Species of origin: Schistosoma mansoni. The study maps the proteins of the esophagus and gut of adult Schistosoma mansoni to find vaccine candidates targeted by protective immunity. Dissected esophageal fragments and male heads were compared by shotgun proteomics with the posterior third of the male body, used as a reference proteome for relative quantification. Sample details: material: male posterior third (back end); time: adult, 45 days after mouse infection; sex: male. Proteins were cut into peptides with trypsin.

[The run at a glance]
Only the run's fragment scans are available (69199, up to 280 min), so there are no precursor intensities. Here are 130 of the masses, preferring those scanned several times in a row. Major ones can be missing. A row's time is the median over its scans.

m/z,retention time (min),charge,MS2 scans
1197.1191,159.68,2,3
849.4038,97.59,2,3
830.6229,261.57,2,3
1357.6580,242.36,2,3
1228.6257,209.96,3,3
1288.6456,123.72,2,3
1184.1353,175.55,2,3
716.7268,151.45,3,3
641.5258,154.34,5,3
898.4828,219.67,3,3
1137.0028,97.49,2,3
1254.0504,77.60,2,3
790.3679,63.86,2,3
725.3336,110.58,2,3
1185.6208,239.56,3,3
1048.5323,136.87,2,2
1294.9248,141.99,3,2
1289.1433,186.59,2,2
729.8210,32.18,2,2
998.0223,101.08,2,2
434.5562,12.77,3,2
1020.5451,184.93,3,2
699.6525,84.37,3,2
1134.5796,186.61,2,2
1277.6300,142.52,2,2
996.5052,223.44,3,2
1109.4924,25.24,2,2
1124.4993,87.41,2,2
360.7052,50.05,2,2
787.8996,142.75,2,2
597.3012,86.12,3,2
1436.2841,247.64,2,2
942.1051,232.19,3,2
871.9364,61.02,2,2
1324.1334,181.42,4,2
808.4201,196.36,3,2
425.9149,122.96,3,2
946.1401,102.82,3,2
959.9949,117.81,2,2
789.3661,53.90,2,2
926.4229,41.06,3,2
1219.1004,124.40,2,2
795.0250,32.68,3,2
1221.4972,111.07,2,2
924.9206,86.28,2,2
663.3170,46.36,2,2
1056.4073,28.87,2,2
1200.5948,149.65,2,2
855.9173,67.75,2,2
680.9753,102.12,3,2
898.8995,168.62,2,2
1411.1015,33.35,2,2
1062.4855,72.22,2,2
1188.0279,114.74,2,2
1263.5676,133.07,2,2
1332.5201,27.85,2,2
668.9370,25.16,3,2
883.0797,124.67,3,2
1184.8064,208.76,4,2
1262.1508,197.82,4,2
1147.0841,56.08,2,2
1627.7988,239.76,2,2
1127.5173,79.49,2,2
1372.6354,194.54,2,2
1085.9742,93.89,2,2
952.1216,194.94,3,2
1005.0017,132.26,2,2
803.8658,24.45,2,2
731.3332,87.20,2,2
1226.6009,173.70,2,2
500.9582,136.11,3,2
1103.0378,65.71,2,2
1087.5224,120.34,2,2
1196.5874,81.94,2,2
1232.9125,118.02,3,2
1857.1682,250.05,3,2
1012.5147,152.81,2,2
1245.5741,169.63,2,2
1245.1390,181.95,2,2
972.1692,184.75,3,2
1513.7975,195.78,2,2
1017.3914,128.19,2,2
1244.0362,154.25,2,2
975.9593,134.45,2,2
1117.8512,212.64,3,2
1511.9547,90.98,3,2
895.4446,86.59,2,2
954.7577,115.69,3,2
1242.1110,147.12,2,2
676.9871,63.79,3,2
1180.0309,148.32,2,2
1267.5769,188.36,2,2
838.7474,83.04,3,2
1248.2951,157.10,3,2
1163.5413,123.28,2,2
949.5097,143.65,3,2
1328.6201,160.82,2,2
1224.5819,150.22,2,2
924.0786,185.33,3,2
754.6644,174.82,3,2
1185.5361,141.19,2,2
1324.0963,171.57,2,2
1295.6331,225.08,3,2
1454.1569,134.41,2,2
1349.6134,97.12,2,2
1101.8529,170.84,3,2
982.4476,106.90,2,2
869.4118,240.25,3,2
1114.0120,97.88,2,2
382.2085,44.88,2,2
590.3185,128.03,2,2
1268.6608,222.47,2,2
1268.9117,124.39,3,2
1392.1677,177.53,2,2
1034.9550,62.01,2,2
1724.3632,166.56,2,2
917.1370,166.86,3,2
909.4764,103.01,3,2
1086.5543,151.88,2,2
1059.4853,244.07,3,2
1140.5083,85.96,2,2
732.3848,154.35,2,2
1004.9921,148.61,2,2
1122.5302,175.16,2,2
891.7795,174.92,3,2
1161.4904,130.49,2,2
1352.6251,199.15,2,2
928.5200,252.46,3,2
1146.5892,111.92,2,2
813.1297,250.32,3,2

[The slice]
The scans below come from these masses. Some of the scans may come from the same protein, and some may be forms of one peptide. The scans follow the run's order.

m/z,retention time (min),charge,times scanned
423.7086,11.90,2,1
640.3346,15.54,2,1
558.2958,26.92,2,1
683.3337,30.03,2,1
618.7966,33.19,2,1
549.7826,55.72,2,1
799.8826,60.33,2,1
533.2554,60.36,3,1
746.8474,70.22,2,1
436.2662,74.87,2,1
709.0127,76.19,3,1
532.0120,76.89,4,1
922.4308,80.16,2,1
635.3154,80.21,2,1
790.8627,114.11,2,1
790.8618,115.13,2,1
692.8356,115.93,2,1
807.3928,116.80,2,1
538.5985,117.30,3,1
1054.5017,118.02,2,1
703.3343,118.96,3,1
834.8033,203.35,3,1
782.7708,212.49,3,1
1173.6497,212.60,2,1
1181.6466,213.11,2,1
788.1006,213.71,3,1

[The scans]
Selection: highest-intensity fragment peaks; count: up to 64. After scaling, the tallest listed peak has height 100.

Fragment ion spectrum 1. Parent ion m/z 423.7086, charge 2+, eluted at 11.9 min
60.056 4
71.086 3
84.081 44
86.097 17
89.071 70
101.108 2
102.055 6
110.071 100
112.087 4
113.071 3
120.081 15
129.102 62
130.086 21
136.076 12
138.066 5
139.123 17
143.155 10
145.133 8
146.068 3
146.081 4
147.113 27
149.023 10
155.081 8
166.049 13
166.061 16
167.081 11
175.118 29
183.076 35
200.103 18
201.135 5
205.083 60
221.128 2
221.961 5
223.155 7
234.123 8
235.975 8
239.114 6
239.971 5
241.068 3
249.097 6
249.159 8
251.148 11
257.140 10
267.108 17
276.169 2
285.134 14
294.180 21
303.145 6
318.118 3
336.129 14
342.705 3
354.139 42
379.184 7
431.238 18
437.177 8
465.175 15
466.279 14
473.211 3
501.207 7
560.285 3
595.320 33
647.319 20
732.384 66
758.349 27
Proposed sequence: AQSEHFK (confidence 99%)
Peaks accounted for: 110.071 imm(H); 129.102 y1-H2O; 84.081 imm(K-NH3); 354.139 int. SEH; 183.076 b2-NH3; 147.113 y1; 758.349 y6-NH3; 294.180 y2; 130.086 y1-NH3; 647.319 y5; 431.238 y3; 200.103 b2; 120.081 imm(F); 336.129 int. SEH-H2O; 379.184 y6-H2O++; 501.207 int. SEHF; 102.055 imm(E); 560.285 y4; 101.108 imm(K); 276.169 y2-H2O

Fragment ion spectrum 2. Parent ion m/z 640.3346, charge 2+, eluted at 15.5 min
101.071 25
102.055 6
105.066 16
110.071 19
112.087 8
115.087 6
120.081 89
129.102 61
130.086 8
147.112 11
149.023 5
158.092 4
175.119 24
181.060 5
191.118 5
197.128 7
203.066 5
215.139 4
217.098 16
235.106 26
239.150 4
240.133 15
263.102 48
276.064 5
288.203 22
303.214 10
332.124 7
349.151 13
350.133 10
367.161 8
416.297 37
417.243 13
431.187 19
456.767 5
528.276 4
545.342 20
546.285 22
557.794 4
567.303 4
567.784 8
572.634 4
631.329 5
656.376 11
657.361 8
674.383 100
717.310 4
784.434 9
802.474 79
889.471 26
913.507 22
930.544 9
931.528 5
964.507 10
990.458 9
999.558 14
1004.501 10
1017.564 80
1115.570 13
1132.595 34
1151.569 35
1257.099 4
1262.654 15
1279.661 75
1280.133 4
Proposed sequence: FDSQKEELRK (confidence 99%)
Peaks accounted for: 674.383 y5; 120.081 imm(F); 1017.564 y8; 802.474 y6; 1279.661 precursor; 129.102 y1-H2O; 263.102 b2; 416.297 y3; 1132.595 y9; 235.106 a2; 101.071 imm(Q); 913.507 y7-NH3; 545.342 y4; 999.558 y8-H2O; 656.376 y5-H2O; 147.112 y1; 303.214 y2; 350.133 b3; 930.544 y7; 130.086 y1-NH3; 657.361 y5-NH3; 112.087 imm(R-NH3); 332.124 b3-H2O; 102.055 imm(E); 456.767 y7-H2O++; 631.329 precursor-H2O++; 203.066 int. DS; 528.276 int. EELR; 557.794 y9-H2O++; 717.310 b6-H2O

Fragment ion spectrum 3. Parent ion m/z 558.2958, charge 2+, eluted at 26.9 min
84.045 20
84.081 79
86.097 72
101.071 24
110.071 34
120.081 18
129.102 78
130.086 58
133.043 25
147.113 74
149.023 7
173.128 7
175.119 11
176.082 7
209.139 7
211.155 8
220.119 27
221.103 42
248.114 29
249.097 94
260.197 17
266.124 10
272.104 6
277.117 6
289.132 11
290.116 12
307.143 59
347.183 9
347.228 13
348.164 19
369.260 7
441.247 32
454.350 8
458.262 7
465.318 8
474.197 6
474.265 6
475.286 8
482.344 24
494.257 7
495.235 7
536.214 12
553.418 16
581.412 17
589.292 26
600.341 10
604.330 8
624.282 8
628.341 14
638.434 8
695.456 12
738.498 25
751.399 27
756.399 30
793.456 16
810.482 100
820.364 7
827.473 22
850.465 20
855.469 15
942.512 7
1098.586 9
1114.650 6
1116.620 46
Proposed sequence: QHVFEQSLK (confidence 99%)
Peaks accounted for: 249.097 b2-NH3; 84.081 imm(K-NH3); 129.102 y1-H2O; 147.113 y1; 86.097 imm(L/I); 130.086 y1-NH3; 110.071 imm(H); 248.114 b2-H2O; 751.399 y6; 101.071 a1; 850.465 y7; 84.045 imm(E-H2O); 348.164 b3-NH3; 120.081 imm(F); 260.197 y2; 347.228 y3; 266.124 b2; 347.183 b3-H2O; 475.286 y4; 624.282 b5-NH3; 604.330 y5; 495.235 b4-NH3; 458.262 y4-NH3

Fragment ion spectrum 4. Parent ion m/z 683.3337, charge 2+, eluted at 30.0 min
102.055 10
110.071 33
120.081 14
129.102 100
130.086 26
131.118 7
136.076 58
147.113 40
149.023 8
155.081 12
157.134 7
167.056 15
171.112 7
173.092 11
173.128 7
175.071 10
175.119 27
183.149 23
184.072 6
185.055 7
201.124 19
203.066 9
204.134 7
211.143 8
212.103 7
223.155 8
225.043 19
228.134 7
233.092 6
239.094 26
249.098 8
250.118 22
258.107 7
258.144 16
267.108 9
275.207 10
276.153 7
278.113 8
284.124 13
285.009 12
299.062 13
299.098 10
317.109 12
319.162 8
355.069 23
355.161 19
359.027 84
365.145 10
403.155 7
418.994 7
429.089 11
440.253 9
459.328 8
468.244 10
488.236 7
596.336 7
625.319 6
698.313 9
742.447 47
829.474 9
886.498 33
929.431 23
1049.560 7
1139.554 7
Proposed sequence: N[+0.9840]SNYGSPGEALKK (confidence 85%); NSN[+0.9840]YGSPGEALKK (confidence 15%)
Peaks accounted for (top candidate): 129.102 y1-H2O; 136.076 imm(Y); 742.447 y7; 147.113 y1; 886.498 y9; 130.086 y1-NH3; 355.161 int. PGEA; 284.124 int. PGE; 317.109 b3; 468.244 int. PGEAL; 365.145 int. SNY; 175.071 a2; 299.098 b3-H2O; 102.055 imm(E); 275.207 y2; 203.066 b2; 829.474 y8; 459.328 y4; 1049.560 y10; 596.336 int. PGEALK; 185.055 b2-H2O; 258.107 int. GEA

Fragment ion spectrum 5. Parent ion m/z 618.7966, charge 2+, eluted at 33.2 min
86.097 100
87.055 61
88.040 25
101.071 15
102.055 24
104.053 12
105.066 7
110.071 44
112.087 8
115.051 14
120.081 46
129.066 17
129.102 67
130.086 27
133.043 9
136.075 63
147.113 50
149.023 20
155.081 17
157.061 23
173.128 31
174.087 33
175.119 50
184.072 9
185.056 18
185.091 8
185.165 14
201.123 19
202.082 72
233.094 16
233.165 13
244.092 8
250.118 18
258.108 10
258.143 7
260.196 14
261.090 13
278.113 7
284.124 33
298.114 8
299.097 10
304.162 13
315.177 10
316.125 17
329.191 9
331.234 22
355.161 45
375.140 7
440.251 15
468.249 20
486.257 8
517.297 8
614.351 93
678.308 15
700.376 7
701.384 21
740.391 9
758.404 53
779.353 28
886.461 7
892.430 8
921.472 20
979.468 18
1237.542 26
Proposed sequence: NSNYGSPGEALK (confidence 99%)
Peaks accounted for: 86.097 imm(L/I); 614.351 y6; 202.082 b2; 129.102 y1-H2O; 136.075 imm(Y); 87.055 a1; 758.404 y8; 147.113 y1; 355.161 int. PGEA; 174.087 a2; 284.124 int. PGE; 130.086 y1-NH3; 102.055 imm(E); 331.234 y3; 701.384 y7; 921.472 y9; 250.118 int. NY-CO; 185.056 b2-NH3; 316.125 b3; 155.081 int. PG; 260.196 y2; 299.097 b3-NH3; 258.108 int. GEA; 184.072 b2-H2O; 740.391 y8-H2O; 298.114 b3-H2O; 517.297 y5; 185.091 int. SP; 278.113 int. NY

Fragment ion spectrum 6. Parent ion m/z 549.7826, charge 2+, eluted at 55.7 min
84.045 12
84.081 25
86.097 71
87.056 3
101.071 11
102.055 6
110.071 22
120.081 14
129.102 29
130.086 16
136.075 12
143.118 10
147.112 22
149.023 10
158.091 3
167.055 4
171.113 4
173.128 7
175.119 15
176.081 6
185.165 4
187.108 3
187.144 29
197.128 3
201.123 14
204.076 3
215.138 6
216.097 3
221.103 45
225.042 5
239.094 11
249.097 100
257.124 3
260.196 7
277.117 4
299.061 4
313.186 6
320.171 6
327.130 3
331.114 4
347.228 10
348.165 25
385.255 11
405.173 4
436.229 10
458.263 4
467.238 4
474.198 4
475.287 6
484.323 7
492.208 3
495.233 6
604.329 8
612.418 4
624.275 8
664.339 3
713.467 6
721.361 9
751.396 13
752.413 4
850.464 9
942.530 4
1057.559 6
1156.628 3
Compared with scan 3, this peptide measures about 17.03 Da lighter. The peaks in common include scan 3's y1, y2, y3, y4, y5, y6 and y7. Shifted by that mass: that scan's b2 to 249.097.
Proposed sequence: [-17.0265]-QHVFEQSLK (confidence 99%)
Peaks accounted for: 249.097 b2; 86.097 imm(L/I); 221.103 a2; 129.102 y1-H2O; 348.165 b3; 84.081 imm(K-NH3); 110.071 imm(H); 147.112 y1; 130.086 y1-NH3; 201.123 int. SL; 120.081 imm(F); 751.396 y6; 84.045 a1; 101.071 imm(Q); 347.228 y3; 850.464 y7; 604.329 y5; 624.275 b5; 260.196 y2; 173.128 int. SL-CO; 320.171 a3; 495.233 b4; 102.055 imm(E); 475.287 y4; 467.238 a4; 277.117 int. FE; 458.263 y4-NH3; 405.173 int. FEQ; 492.208 int. FEQS; 216.097 int. QS

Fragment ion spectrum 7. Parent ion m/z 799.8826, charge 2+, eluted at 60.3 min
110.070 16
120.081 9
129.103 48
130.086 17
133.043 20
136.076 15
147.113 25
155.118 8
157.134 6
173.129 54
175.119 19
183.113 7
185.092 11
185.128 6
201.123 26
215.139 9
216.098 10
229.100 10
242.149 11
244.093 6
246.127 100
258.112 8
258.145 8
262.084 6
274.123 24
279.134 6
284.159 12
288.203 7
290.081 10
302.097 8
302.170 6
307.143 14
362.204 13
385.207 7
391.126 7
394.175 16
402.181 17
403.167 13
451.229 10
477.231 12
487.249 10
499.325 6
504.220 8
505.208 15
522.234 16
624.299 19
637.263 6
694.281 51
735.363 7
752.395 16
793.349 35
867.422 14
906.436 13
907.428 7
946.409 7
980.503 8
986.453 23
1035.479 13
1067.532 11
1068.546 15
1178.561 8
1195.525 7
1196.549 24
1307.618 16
Proposed sequence: C[+57.0215]LQESIDKFDSQK via the M+1 peak (confidence 99%)
Peaks accounted for: 246.127 a2; 129.103 y1-H2O; 147.113 y1; 274.123 b2; 133.043 a1; 624.299 y5; 402.181 b3; 130.086 y1-NH3; 1307.618 y11-NH3; 752.395 y6; 867.422 y7; 362.204 y3; 477.231 y4; 1067.532 y9; 120.081 imm(F); 1178.561 y10-H2O; 258.145 y2-NH3; 980.503 y8; 735.363 y6-NH3

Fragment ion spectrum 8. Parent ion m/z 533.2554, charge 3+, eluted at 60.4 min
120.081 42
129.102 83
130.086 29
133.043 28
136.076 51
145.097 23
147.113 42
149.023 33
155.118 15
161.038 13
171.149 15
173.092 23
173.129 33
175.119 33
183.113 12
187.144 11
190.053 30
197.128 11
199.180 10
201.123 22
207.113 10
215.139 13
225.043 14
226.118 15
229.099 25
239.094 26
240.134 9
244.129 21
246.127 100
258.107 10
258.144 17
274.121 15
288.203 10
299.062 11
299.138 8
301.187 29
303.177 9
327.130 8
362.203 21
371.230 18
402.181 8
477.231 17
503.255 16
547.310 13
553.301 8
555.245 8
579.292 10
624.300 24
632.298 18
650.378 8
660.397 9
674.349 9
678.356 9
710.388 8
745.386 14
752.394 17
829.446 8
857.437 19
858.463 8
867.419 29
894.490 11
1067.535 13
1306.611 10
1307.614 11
Proposed sequence: C[+57.0215]LQESIDKFDSQK (confidence 99%)
Peaks accounted for: 246.127 a2; 129.102 y1-H2O; 147.113 y1; 120.081 imm(F); 867.419 y7; 130.086 y1-NH3; 133.043 a1; 624.300 y5; 173.092 y3-NH3++; 362.203 y3; 752.394 y6; 477.231 y4; 258.144 y2-NH3; 274.121 b2; 1067.535 y9; 1307.614 y11-NH3; 402.181 b3

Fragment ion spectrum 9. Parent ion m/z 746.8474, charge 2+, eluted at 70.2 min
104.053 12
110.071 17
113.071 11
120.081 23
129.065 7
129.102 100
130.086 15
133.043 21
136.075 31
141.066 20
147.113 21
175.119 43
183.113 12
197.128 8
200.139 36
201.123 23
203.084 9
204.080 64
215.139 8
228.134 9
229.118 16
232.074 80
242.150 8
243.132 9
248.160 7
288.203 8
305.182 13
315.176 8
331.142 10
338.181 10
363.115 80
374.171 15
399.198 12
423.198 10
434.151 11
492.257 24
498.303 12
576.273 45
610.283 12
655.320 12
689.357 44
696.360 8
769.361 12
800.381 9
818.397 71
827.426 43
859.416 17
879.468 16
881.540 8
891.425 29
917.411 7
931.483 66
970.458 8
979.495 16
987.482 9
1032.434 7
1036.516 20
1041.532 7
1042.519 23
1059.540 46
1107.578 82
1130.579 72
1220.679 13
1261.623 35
Proposed sequence: C[+57.0215]AMAQIEIGQSER (confidence 99%)
Peaks accounted for: 232.074 b2; 363.115 b3; 1130.579 y10; 818.397 y7; 931.483 y8; 204.080 a2; 1059.540 y9; 576.273 y5; 689.357 y6; 175.119 y1; 1261.623 y11; 1042.519 y9-NH3; 133.043 a1; 104.053 imm(M); 434.151 b4; 331.142 int. MAQ; 203.084 int. AM; 800.381 y7-H2O; 243.132 int. IE; 242.150 int. QI; 215.139 int. IE-CO; 1041.532 y9-H2O

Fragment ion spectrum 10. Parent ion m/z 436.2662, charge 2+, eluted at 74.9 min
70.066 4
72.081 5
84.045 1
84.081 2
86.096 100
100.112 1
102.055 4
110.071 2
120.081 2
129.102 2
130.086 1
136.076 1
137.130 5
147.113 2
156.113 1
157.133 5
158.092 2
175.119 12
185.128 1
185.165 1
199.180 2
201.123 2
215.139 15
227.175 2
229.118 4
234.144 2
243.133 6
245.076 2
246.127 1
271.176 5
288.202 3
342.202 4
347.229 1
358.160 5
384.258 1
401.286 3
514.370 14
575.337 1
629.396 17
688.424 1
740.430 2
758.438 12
Proposed sequence: IEDLILR (confidence 99%)
Peaks accounted for: 86.096 imm(L/I); 629.396 y5; 215.139 a2; 514.370 y4; 175.119 y1; 758.438 y6; 243.133 b2; 271.176 y2-NH3; 358.160 b3; 229.118 int. DL; 102.055 imm(E); 342.202 int. DLI; 401.286 y3; 288.202 y2; 245.076 int. ED; 199.180 int. LI-CO; 227.175 int. LI; 201.123 int. DL-CO; 158.092 y1-NH3; 740.430 y6-H2O; 384.258 y3-NH3; 84.045 imm(E-H2O)

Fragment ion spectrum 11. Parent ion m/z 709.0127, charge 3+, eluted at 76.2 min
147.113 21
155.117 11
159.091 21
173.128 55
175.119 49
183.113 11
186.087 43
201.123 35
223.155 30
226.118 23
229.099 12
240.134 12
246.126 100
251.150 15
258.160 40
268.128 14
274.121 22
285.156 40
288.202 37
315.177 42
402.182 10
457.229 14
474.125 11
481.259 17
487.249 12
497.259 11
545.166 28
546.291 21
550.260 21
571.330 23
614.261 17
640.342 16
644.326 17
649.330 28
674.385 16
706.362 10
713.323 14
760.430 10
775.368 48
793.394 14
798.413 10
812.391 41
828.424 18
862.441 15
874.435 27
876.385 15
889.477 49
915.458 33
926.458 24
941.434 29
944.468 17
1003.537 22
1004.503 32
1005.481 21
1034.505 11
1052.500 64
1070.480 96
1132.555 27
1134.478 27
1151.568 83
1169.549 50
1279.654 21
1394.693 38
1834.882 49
Relative to scan 8, this peptide measures about 527.27 Da heavier. Shared peaks include that scan's b2 and b3. Shifted by that mass: that scan's y1 to 674.385 (y5 here), y3 to 889.477 (y7 here), y4 to 1004.503 (y8 here), y5 to 1151.568 (y9 here), y6 to 1279.654 (y10 here).
Proposed sequence: C[+57.0215]LQESIDKFDSQKEELR (confidence 99%)
Peaks accounted for: 246.126 a2; 1151.568 y9; 175.119 y1; 1834.882 y15-NH3; 889.477 y7; 1394.693 y11; 288.202 y2; 1004.503 y8; 926.458 y15++; 274.121 b2; 1279.654 y10; 546.291 y4; 640.342 y10++; 674.385 y5; 862.441 y14++; 713.323 b6-H2O; 402.182 b3

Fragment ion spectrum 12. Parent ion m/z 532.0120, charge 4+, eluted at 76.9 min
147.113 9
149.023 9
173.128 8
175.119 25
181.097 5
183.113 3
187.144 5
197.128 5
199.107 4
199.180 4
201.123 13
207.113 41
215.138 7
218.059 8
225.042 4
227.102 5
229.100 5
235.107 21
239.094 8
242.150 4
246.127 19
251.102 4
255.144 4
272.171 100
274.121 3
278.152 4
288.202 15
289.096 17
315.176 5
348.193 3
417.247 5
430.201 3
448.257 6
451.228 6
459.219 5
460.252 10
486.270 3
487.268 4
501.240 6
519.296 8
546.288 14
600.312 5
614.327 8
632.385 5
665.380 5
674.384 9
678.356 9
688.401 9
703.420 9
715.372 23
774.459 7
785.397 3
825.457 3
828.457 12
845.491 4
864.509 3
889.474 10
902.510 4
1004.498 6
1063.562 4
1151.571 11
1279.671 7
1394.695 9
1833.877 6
The same neutral mass as scan 11, in a different charge state. The peaks in common include that scan's y2, y4, y5, y7, y8, y9, y10 and y11.
Proposed sequence: C[+57.0215]LQESIDKFDSQKEELR (confidence 99%)
Peaks accounted for: 175.119 y1; 246.127 a2; 288.202 y2; 546.288 y4; 1151.571 y9; 889.474 y7; 674.384 y5; 1394.695 y11; 1279.671 y10; 1004.498 y8; 1833.877 y15-H2O; 417.247 y3; 459.219 int. DSQK; 274.121 b2

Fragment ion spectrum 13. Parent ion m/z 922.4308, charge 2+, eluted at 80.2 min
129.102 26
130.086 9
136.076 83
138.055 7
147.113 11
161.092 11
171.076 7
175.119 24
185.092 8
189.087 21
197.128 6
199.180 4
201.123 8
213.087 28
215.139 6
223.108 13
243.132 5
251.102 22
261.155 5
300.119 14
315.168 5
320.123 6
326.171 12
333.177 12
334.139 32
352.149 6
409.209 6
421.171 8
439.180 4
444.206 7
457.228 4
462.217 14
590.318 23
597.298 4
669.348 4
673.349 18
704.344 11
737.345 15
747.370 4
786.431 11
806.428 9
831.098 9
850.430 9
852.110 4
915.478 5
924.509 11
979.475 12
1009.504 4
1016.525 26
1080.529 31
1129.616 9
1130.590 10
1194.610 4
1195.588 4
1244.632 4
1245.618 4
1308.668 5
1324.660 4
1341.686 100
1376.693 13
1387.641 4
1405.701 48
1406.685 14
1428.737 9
Proposed sequence: TSYSPDLTELM[+15.9949]KEGEK (confidence 99%)
Peaks accounted for: 1341.686 y12-CH4SO; 136.076 imm(Y); 1405.701 y12; 334.139 b3-H2O; 1080.529 y9; 213.087 int. PD; 1016.525 y9-CH4SO; 129.102 y1-H2O; 590.318 y5; 251.102 int. SY; 189.087 b2; 673.349 y6-CH4SO; 737.345 y6; 300.119 int. SPD; 462.217 y4; 223.108 int. SY-CO; 979.475 y8; 326.171 int. PDL; 333.177 y3; 786.431 y7-CH4SO; 147.113 y1; 161.092 a2; 130.086 y1-NH3; 1129.616 y10-CH4SO; 850.430 y7; 185.092 int. SP; 421.171 b4-H2O; 444.206 y4-H2O; 171.076 b2-H2O; 215.139 int. LT; 352.149 b3; 197.128 int. LT-H2O; 243.132 int. EL; 315.168 y3-H2O; 915.478 y8-CH4SO; 1244.632 y11-CH4SO; 439.180 b4; 669.348 int. PDLTEL; 597.298 y10++

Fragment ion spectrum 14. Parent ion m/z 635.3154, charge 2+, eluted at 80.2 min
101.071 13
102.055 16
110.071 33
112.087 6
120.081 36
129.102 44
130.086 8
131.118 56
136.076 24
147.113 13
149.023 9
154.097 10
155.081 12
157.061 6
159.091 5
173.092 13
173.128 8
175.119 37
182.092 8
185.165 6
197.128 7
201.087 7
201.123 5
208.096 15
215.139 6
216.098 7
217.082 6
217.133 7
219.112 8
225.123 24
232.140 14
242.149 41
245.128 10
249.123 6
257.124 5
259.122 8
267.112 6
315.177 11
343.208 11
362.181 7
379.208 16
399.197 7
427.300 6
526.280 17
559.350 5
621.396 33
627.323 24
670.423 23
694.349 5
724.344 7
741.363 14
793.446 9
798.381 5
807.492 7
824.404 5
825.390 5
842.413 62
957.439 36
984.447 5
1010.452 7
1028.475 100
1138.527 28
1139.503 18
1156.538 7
Proposed sequence: IQADTNTFFGR (confidence 99%)
Peaks accounted for: 1028.475 y9; 842.413 y7; 242.149 b2; 175.119 y1; 120.081 imm(F); 957.439 y8; 1138.527 y10-H2O; 225.123 b2-NH3; 627.323 y5; 1139.503 y10-NH3; 526.280 y4; 379.208 y3; 741.363 y6; 232.140 y2; 101.071 imm(Q); 216.098 int. TN; 1156.538 y10; 724.344 y6-NH3; 362.181 y3-NH3; 249.123 int. TF; 112.087 imm(R-NH3); 217.082 int. DT; 825.390 y7-NH3; 824.404 y7-H2O

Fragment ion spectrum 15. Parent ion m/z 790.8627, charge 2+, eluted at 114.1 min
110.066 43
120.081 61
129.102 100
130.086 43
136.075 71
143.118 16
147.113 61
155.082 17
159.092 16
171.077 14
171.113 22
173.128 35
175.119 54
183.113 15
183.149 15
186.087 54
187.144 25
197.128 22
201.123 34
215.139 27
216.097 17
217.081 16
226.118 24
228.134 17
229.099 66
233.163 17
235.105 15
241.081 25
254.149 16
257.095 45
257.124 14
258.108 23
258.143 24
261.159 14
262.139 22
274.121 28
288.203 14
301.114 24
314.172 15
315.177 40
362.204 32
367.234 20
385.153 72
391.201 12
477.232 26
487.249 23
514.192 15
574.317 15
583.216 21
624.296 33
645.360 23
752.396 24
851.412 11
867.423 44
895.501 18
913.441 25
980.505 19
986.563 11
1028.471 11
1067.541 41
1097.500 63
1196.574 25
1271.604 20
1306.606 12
Against scan 8, this peptide measures about 17.03 Da lighter. Shared peaks include that scan's y1, y3, y4, y5, y6, y7 and y9. Shifted by that mass: that scan's b2 to 257.095, b3 to 385.153.
Proposed sequence: C[+39.9949]LQESIDKFDSQK (confidence 75%)
Peaks accounted for: 129.102 y1-H2O; 385.153 b3; 229.099 a2; 120.081 imm(F); 147.113 y1; 257.095 b2; 867.423 y7; 130.086 y1-NH3; 1067.541 y9; 624.296 y5; 362.204 y3; 477.232 y4; 1196.574 y10; 752.396 y6; 258.143 y2-NH3; 583.216 b5-H2O; 980.505 y8; 514.192 b4; 1306.606 y11-H2O

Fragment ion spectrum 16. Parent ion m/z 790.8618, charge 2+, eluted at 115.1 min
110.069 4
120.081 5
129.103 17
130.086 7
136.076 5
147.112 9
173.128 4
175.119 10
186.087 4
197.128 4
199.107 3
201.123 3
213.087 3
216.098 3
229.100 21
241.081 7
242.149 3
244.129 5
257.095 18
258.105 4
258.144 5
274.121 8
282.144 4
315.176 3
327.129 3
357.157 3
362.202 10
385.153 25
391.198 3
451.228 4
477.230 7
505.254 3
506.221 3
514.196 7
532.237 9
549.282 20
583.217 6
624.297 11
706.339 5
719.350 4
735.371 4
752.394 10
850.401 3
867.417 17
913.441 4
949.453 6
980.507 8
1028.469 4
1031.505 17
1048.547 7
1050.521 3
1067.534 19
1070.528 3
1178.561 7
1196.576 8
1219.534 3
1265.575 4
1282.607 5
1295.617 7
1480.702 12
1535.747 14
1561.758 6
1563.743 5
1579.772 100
Compared with scan 8, the neutral mass is about 17.04 Da lighter. Recurring here: scan 8's y1, y3, y4, y5, y6, y7 and y9. Shifted by that mass: that scan's b3 to 385.153.
Proposed sequence: C[+39.9949]LQESIDKFDSQK (confidence 75%)
Peaks accounted for: 385.153 b3; 229.100 a2; 1067.534 y9; 257.095 b2; 867.417 y7; 129.103 y1-H2O; 624.297 y5; 362.202 y3; 752.394 y6; 147.112 y1; 1196.576 y10; 980.507 y8; 477.230 y4; 514.196 b4; 1178.561 y10-H2O; 130.086 y1-NH3; 583.217 b5-H2O; 258.144 y2-NH3; 120.081 imm(F); 735.371 y6-NH3; 506.221 int. DKFD; 1219.534 b10; 391.198 int. DKF; 357.157 a3

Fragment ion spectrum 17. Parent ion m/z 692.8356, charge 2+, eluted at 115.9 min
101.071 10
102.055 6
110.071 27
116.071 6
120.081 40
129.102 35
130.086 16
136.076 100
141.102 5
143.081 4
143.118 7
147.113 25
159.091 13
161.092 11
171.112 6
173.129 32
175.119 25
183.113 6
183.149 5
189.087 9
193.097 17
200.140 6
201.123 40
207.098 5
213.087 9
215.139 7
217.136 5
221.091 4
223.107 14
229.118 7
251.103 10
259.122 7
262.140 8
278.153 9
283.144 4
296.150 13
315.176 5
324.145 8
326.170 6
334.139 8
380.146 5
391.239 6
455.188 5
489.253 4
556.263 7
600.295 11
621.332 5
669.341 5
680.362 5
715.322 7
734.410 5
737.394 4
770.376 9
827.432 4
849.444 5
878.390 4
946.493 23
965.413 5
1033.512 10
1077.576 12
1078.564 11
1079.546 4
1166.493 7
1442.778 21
Relative to scan 13, the neutral mass is about 459.19 Da lighter. Shared peaks include scan 13's b2 and y1. Shifted by that mass: that scan's y6 to 278.153 (y2 here), y7 to 391.239 (y3 here), y9 to 621.332 (y5 here), y12 to 946.493 (y8 here).
Proposed sequence: TSYSPDLTELMK (confidence 99%)
Peaks accounted for: 136.076 imm(Y); 129.102 y1-H2O; 147.113 y1; 946.493 y8; 130.086 y1-NH3; 161.092 a2; 1033.512 y9; 278.153 y2; 189.087 b2; 334.139 b3-H2O; 556.263 int. PDLTE; 102.055 imm(E); 326.170 int. PDL; 391.239 y3; 849.444 y7; 621.332 y5; 669.341 int. PDLTEL; 734.410 y6

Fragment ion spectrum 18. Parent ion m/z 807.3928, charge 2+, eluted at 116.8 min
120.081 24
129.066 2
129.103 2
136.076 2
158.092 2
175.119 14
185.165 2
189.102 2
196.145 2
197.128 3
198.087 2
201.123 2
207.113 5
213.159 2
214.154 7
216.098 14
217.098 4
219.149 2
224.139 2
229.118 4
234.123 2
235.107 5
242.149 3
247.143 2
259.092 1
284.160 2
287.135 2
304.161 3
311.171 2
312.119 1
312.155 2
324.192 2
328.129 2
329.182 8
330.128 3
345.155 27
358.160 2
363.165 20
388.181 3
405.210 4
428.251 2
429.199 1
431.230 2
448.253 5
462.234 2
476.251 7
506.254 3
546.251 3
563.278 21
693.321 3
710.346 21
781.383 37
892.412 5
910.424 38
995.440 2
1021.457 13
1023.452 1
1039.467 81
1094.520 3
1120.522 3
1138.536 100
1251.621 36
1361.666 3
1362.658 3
Proposed sequence: FSQIVEEAFGTTER (confidence 99%)
Peaks accounted for: 1138.536 y10; 1039.467 y9; 910.424 y8; 781.383 y7; 1251.621 y11; 345.155 b3-H2O; 120.081 imm(F); 710.346 y6; 563.278 y5; 363.165 b3; 175.119 y1; 216.098 int. SQ; 1021.457 y9-H2O; 329.182 int. SQI; 476.251 b4; 214.154 int. QI-CO; 207.113 a2; 892.412 y8-H2O; 448.253 a4; 235.107 b2; 217.098 b2-H2O; 405.210 y3; 229.118 int. VE; 388.181 y3-NH3; 693.321 y6-NH3; 242.149 int. QI; 546.251 y5-NH3; 1120.522 y10-H2O; 304.161 y2; 506.254 y4; 330.128 int. EEA; 1362.658 y12-NH3; 1361.666 y12-H2O; 358.160 int. VEE; 158.092 y1-NH3; 185.165 int. IV-CO; 213.159 int. IV; 287.135 y2-NH3; 201.123 int. VE-CO; 311.171 int. SQI-H2O; 428.251 int. SQIV; 198.087 int. SQ-H2O; 312.119 int. EEA-H2O; 429.199 int. VEEA; 259.092 int. EE

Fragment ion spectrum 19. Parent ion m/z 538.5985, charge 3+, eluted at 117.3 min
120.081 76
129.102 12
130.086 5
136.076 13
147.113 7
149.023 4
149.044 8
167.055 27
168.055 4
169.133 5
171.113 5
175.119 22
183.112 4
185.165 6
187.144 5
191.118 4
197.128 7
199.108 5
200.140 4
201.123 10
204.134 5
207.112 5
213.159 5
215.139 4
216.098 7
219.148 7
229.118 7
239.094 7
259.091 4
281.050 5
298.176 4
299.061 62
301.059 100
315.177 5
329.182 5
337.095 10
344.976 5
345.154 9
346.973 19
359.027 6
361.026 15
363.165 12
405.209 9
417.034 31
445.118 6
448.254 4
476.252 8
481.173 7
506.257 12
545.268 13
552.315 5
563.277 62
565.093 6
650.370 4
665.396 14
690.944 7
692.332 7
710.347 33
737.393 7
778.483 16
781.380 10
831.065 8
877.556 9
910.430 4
The same neutral mass as scan 18, at another charge and at about the same time. Shared peaks include that scan's b4, y1, y3, y4, y5, y6, y7 and y8.
Proposed sequence: FSQIVEEAFGTTER (confidence 99%)
Peaks accounted for: 120.081 imm(F); 563.277 y5; 710.347 y6; 175.119 y1; 545.268 y5-H2O; 506.257 y4; 363.165 b3; 781.380 y7; 345.154 b3-H2O; 405.209 y3; 476.252 b4; 692.332 y6-H2O; 207.112 a2; 329.182 int. SQI; 448.254 a4; 910.430 y8

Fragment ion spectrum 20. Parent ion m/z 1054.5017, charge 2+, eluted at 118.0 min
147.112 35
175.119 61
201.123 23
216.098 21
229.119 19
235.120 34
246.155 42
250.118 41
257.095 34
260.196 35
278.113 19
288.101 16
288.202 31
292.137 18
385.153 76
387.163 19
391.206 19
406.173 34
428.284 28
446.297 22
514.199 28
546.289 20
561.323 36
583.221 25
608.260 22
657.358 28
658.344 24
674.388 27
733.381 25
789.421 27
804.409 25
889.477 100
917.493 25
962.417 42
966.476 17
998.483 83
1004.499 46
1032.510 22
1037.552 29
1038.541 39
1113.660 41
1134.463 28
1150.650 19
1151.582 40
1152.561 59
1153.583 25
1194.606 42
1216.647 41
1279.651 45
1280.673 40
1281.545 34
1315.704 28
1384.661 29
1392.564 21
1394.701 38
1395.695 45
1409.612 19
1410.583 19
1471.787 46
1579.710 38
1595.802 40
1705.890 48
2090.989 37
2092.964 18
Relative to scan 11, this peptide measures about 17.03 Da lighter. Shared peaks include scan 11's y2, y4, y5, y7, y8, y9, y10 and y11. Moved by the same mass: scan 11's b2 to 257.095, b3 to 385.153.
Proposed sequence: C[+39.9949]LQESIDKFDSQKEELR (confidence 75%)
Peaks accounted for: 889.477 y7; 385.153 b3; 175.119 y1; 1004.499 y8; 1395.695 y11 isotope; 1279.651 y10; 1151.582 y9; 1394.701 y11; 257.095 b2; 288.202 y2; 657.358 y5-NH3; 514.199 b4; 674.388 y5; 583.221 b5-H2O; 546.289 y4

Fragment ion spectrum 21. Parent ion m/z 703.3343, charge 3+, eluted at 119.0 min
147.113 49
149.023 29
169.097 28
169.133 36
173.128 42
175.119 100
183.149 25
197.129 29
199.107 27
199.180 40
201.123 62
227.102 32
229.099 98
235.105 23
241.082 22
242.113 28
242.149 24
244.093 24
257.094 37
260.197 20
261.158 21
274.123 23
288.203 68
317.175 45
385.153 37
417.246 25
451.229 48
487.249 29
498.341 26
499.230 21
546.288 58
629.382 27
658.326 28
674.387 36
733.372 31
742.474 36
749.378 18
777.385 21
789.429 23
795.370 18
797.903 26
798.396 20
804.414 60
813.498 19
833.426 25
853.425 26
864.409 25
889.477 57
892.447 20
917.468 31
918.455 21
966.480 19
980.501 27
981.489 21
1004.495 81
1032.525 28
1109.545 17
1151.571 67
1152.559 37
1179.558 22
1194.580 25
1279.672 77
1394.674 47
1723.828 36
Against scan 11, the neutral mass is about 17.04 Da lighter. The peaks in common include scan 11's y2, y4, y5, y7, y8, y9, y10 and y11. Moved by the same mass: scan 11's b3 to 385.153.
Proposed sequence: C[+39.9949]LQESIDKFDSQKEELR (confidence 75%)
Peaks accounted for: 175.119 y1; 229.099 a2; 1004.495 y8; 1279.672 y10; 288.203 y2; 1151.571 y9; 201.123 int. SI; 546.288 y4; 889.477 y7; 1394.674 y11; 173.128 int. SI-CO; 385.153 b3; 257.094 b2; 1723.828 y14; 674.387 y5; 917.468 y15-H2O++; 853.425 y14-H2O++; 797.903 y13++; 417.246 y3; 242.149 int. LQ

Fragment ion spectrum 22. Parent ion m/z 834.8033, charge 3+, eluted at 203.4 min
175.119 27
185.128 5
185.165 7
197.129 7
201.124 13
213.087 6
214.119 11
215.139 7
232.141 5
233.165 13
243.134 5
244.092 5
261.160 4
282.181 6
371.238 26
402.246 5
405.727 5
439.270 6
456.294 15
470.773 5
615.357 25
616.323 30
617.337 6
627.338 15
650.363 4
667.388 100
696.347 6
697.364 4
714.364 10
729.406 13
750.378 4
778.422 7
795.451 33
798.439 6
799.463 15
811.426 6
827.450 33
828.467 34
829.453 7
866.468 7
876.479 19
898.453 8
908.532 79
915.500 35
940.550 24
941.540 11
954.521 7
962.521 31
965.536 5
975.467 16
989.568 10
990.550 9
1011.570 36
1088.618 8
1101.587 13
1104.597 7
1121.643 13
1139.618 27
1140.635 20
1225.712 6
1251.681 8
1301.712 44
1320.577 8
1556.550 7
Proposed sequence: RNWAVSILAQLENVIQPNPALR (confidence 99%)
Peaks accounted for: 667.388 y6; 908.532 y8; 1011.570 b9; 827.450 b7; 795.451 y7; 1139.618 b10; 175.119 y1; 940.550 b8; 627.338 b5; 456.294 y4; 799.463 a7; 1121.643 y10; 201.124 int. SI; 214.119 int. NV; 714.364 b6; 778.422 y7-NH3; 215.139 int. LE-CO; 439.270 y4-NH3; 282.181 int. PAL; 617.337 y11-NH3++; 696.347 b6-H2O; 470.773 b8++; 244.092 int. EN; 243.134 int. LE; 185.128 int. LA; 650.363 y6-NH3

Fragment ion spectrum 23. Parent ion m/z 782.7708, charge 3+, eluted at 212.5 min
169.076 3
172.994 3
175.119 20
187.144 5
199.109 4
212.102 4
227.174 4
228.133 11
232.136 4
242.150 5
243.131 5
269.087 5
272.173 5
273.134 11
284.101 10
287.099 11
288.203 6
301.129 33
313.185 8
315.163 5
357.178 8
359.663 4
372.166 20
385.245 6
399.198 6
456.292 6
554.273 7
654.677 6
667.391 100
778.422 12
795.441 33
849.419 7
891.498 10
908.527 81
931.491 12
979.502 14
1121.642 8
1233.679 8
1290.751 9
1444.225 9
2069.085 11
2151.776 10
Against scan 22, the neutral mass is about 156.10 Da lighter. Shared peaks include scan 22's y1, y4, y6, y7, y8 and y10.
Proposed sequence: NWAVSILAQLENVIQPNPALR (confidence 90%)
Peaks accounted for: 667.391 y6; 908.527 y8; 795.441 y7; 301.129 b2; 372.166 b3; 175.119 y1; 778.422 y7-NH3; 273.134 a2; 284.101 b2-NH3; 891.498 y8-NH3; 357.178 int. LEN; 313.185 int. LAQ; 1121.642 y10; 456.292 y4; 385.245 int. SILA; 288.203 y2; 243.131 int. LE; 242.150 int. QL; 212.102 int. PN; 227.174 int. IL

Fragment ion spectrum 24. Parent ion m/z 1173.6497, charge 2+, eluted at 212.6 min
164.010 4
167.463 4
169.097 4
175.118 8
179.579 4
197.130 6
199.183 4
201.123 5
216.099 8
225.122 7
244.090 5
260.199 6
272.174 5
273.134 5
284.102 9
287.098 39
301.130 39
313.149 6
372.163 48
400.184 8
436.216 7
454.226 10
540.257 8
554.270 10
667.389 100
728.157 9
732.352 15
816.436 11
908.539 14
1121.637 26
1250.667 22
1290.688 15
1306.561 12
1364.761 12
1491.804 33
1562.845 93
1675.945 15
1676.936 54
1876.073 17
Same neutral mass as scan 23, at another charge and at about the same time. Recurring here: that scan's b2, b3, y1, y6, y8 and y10.
Proposed sequence: NWAVSILAQLENVIQPNPALR (confidence 99%)
Peaks accounted for: 667.389 y6; 1562.845 y14; 372.163 b3; 301.130 b2; 1491.804 y13; 1121.637 y10; 1250.667 y11; 1876.073 y17; 1675.945 y15; 908.539 y8; 284.102 b2-NH3; 175.118 y1; 216.099 int. EN-CO; 540.257 b5-H2O; 273.134 a2; 201.123 int. SI; 244.090 int. EN; 169.097 int. PA

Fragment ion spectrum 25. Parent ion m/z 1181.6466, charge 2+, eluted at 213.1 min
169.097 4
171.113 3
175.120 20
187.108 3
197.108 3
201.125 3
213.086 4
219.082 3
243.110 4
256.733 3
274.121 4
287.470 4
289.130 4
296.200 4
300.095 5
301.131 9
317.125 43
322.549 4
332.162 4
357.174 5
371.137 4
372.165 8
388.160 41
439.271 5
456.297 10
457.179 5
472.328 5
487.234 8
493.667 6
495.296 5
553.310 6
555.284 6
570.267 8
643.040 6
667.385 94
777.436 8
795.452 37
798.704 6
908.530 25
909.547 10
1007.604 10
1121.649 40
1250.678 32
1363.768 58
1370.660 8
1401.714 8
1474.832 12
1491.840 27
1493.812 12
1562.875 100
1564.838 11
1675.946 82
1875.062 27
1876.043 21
Against scan 23, the neutral mass is about 15.99 Da heavier. Shared peaks include scan 23's y1, y4, y6, y7, y8 and y10. Moved by the same mass: that scan's b2 to 317.125, b3 to 388.160.
Proposed sequence: NW[+15.9949]AVSILAQLENVIQPNPALR (confidence 75%)
Peaks accounted for: 1562.875 y14; 667.385 y6; 1675.946 y15; 1363.768 y12; 317.125 b2; 388.160 b3; 1121.649 y10; 795.452 y7; 1250.678 y11; 1491.840 y13; 908.530 y8; 1876.043 y17; 175.120 y1; 1007.604 y9; 456.297 y4; 487.234 b4; 553.310 y5-NH3; 300.095 b2-NH3; 439.271 y4-NH3; 169.097 int. PA; 274.121 int. W[+15.9949]A; 371.137 b3-NH3; 289.130 a2; 187.108 int. VS; 201.125 int. SI; 171.113 int. AV

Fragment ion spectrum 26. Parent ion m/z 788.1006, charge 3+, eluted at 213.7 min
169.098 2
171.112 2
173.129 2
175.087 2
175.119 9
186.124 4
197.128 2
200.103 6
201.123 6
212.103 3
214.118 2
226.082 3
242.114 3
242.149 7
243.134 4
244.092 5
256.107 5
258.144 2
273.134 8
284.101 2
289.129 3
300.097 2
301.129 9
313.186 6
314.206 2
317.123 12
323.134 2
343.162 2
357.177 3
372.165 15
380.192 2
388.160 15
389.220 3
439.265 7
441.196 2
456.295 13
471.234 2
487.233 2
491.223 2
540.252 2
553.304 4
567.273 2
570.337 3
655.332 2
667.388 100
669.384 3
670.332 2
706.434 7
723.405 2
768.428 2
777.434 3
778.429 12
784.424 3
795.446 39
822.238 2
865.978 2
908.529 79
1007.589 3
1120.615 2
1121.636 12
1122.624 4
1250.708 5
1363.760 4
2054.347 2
Proposed sequence: NW[+15.9949]AVSILAQLENVIQPNPALR (confidence 35%)
Peaks accounted for: 667.388 y6; 908.529 y8; 795.446 y7; 388.160 b3; 456.295 y4; 317.123 b2; 778.429 y7-NH3; 1121.636 y10; 175.119 y1; 439.265 y4-NH3; 242.149 int. QL; 201.123 int. SI; 200.103 int. AQ; 313.186 int. LAQ; 1250.708 y11; 244.092 int. EN; 1363.760 y12; 243.134 int. LE; 186.124 int. NV-CO; 553.304 y5-NH3; 357.177 int. LEN; 226.082 int. EN-H2O; 212.103 int. PN; 570.337 y5; 1007.589 y9; 289.129 a2; 670.332 b6-NH3; 300.097 b2-NH3; 169.098 int. PA; 214.118 int. NV; 343.162 int. ENV; 173.129 int. SI-CO; 171.112 int. AV; 487.233 b4; 380.192 int. PNPA; 314.206 int. SIL; 258.144 int. AVS

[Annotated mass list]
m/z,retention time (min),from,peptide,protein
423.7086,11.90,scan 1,AQSEHFK,Sh3 domain grb2-like protein B1 (Endophilin B1) (G4V6X1)
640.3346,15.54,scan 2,FDSQKEELRK,Sh3 domain grb2-like protein B1 (Endophilin B1) (G4V6X1)
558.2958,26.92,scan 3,QHVFEQSLK,Sh3 domain grb2-like protein B1 (Endophilin B1) (G4V6X1)
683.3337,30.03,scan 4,N[+0.9840]SNYGSPGEALKK (site uncertain),Sh3 domain grb2-like protein B1 (Endophilin B1) (G4V6X1)
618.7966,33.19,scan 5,NSNYGSPGEALK,Sh3 domain grb2-like protein B1 (Endophilin B1) (G4V6X1)
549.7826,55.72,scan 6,[-17.0265]-QHVFEQSLK,Sh3 domain grb2-like protein B1 (Endophilin B1) (G4V6X1)
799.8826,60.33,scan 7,C[+57.0215]LQESIDKFDSQK via the M+1 peak,Sh3 domain grb2-like protein B1 (Endophilin B1) (G4V6X1)
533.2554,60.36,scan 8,C[+57.0215]LQESIDKFDSQK,Sh3 domain grb2-like protein B1 (Endophilin B1) (G4V6X1)
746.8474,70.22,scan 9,C[+57.0215]AMAQIEIGQSER,Sh3 domain grb2-like protein B1 (Endophilin B1) (G4V6X1)
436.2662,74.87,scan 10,IEDLILR,Sh3 domain grb2-like protein B1 (Endophilin B1) (G4V6X1)
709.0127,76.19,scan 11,C[+57.0215]LQESIDKFDSQKEELR,Sh3 domain grb2-like protein B1 (Endophilin B1) (G4V6X1)
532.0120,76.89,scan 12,C[+57.0215]LQESIDKFDSQKEELR,Sh3 domain grb2-like protein B1 (Endophilin B1) (G4V6X1)
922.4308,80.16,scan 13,TSYSPDLTELM[+15.9949]KEGEK,Sh3 domain grb2-like protein B1 (Endophilin B1) (G4V6X1)
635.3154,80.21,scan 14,IQADTNTFFGR,Sh3 domain grb2-like protein B1 (Endophilin B1) (G4V6X1)
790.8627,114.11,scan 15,C[+39.9949]LQESIDKFDSQK (uncertain),"Sh3 domain grb2-like protein B1 (Endophilin B1) (G4V6X1), if the peptide is right"
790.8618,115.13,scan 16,C[+39.9949]LQESIDKFDSQK (uncertain),"Sh3 domain grb2-like protein B1 (Endophilin B1) (G4V6X1), if the peptide is right"
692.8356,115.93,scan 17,TSYSPDLTELMK,Sh3 domain grb2-like protein B1 (Endophilin B1) (G4V6X1)
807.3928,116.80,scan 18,FSQIVEEAFGTTER,Sh3 domain grb2-like protein B1 (Endophilin B1) (G4V6X1)
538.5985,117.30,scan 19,FSQIVEEAFGTTER,Sh3 domain grb2-like protein B1 (Endophilin B1) (G4V6X1)
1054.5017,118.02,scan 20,C[+39.9949]LQESIDKFDSQKEELR (uncertain),"Sh3 domain grb2-like protein B1 (Endophilin B1) (G4V6X1), if the peptide is right"
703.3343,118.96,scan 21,C[+39.9949]LQESIDKFDSQKEELR (uncertain),"Sh3 domain grb2-like protein B1 (Endophilin B1) (G4V6X1), if the peptide is right"
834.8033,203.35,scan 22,RNWAVSILAQLENVIQPNPALR,Sh3 domain grb2-like protein B1 (Endophilin B1) (G4V6X1)
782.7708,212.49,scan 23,NWAVSILAQLENVIQPNPALR,Sh3 domain grb2-like protein B1 (Endophilin B1) (G4V6X1)
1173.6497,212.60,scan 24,NWAVSILAQLENVIQPNPALR,Sh3 domain grb2-like protein B1 (Endophilin B1) (G4V6X1)
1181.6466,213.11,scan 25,NW[+15.9949]AVSILAQLENVIQPNPALR (uncertain),"Sh3 domain grb2-like protein B1 (Endophilin B1) (G4V6X1), if the peptide is right"
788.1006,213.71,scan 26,NW[+15.9949]AVSILAQLENVIQPNPALR (only a guess),"Sh3 domain grb2-like protein B1 (Endophilin B1) (G4V6X1), if the peptide is right"

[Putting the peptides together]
- Scans 1, 2, 3, 4, 5, 6, 7, 8, 9, 10, 11, 12, 13, 14, 17, 18, 19, 22, 23 and 24: 15 peptides of Sh3 domain grb2-like protein B1 (Endophilin B1) (G4V6X1). These scans cover residues 6-46, 48-76, 105-130, 184-192, 208-225 and 229-235 of its 248 residues. Scans 15, 16, 20, 21, 25 and 26 may belong here too.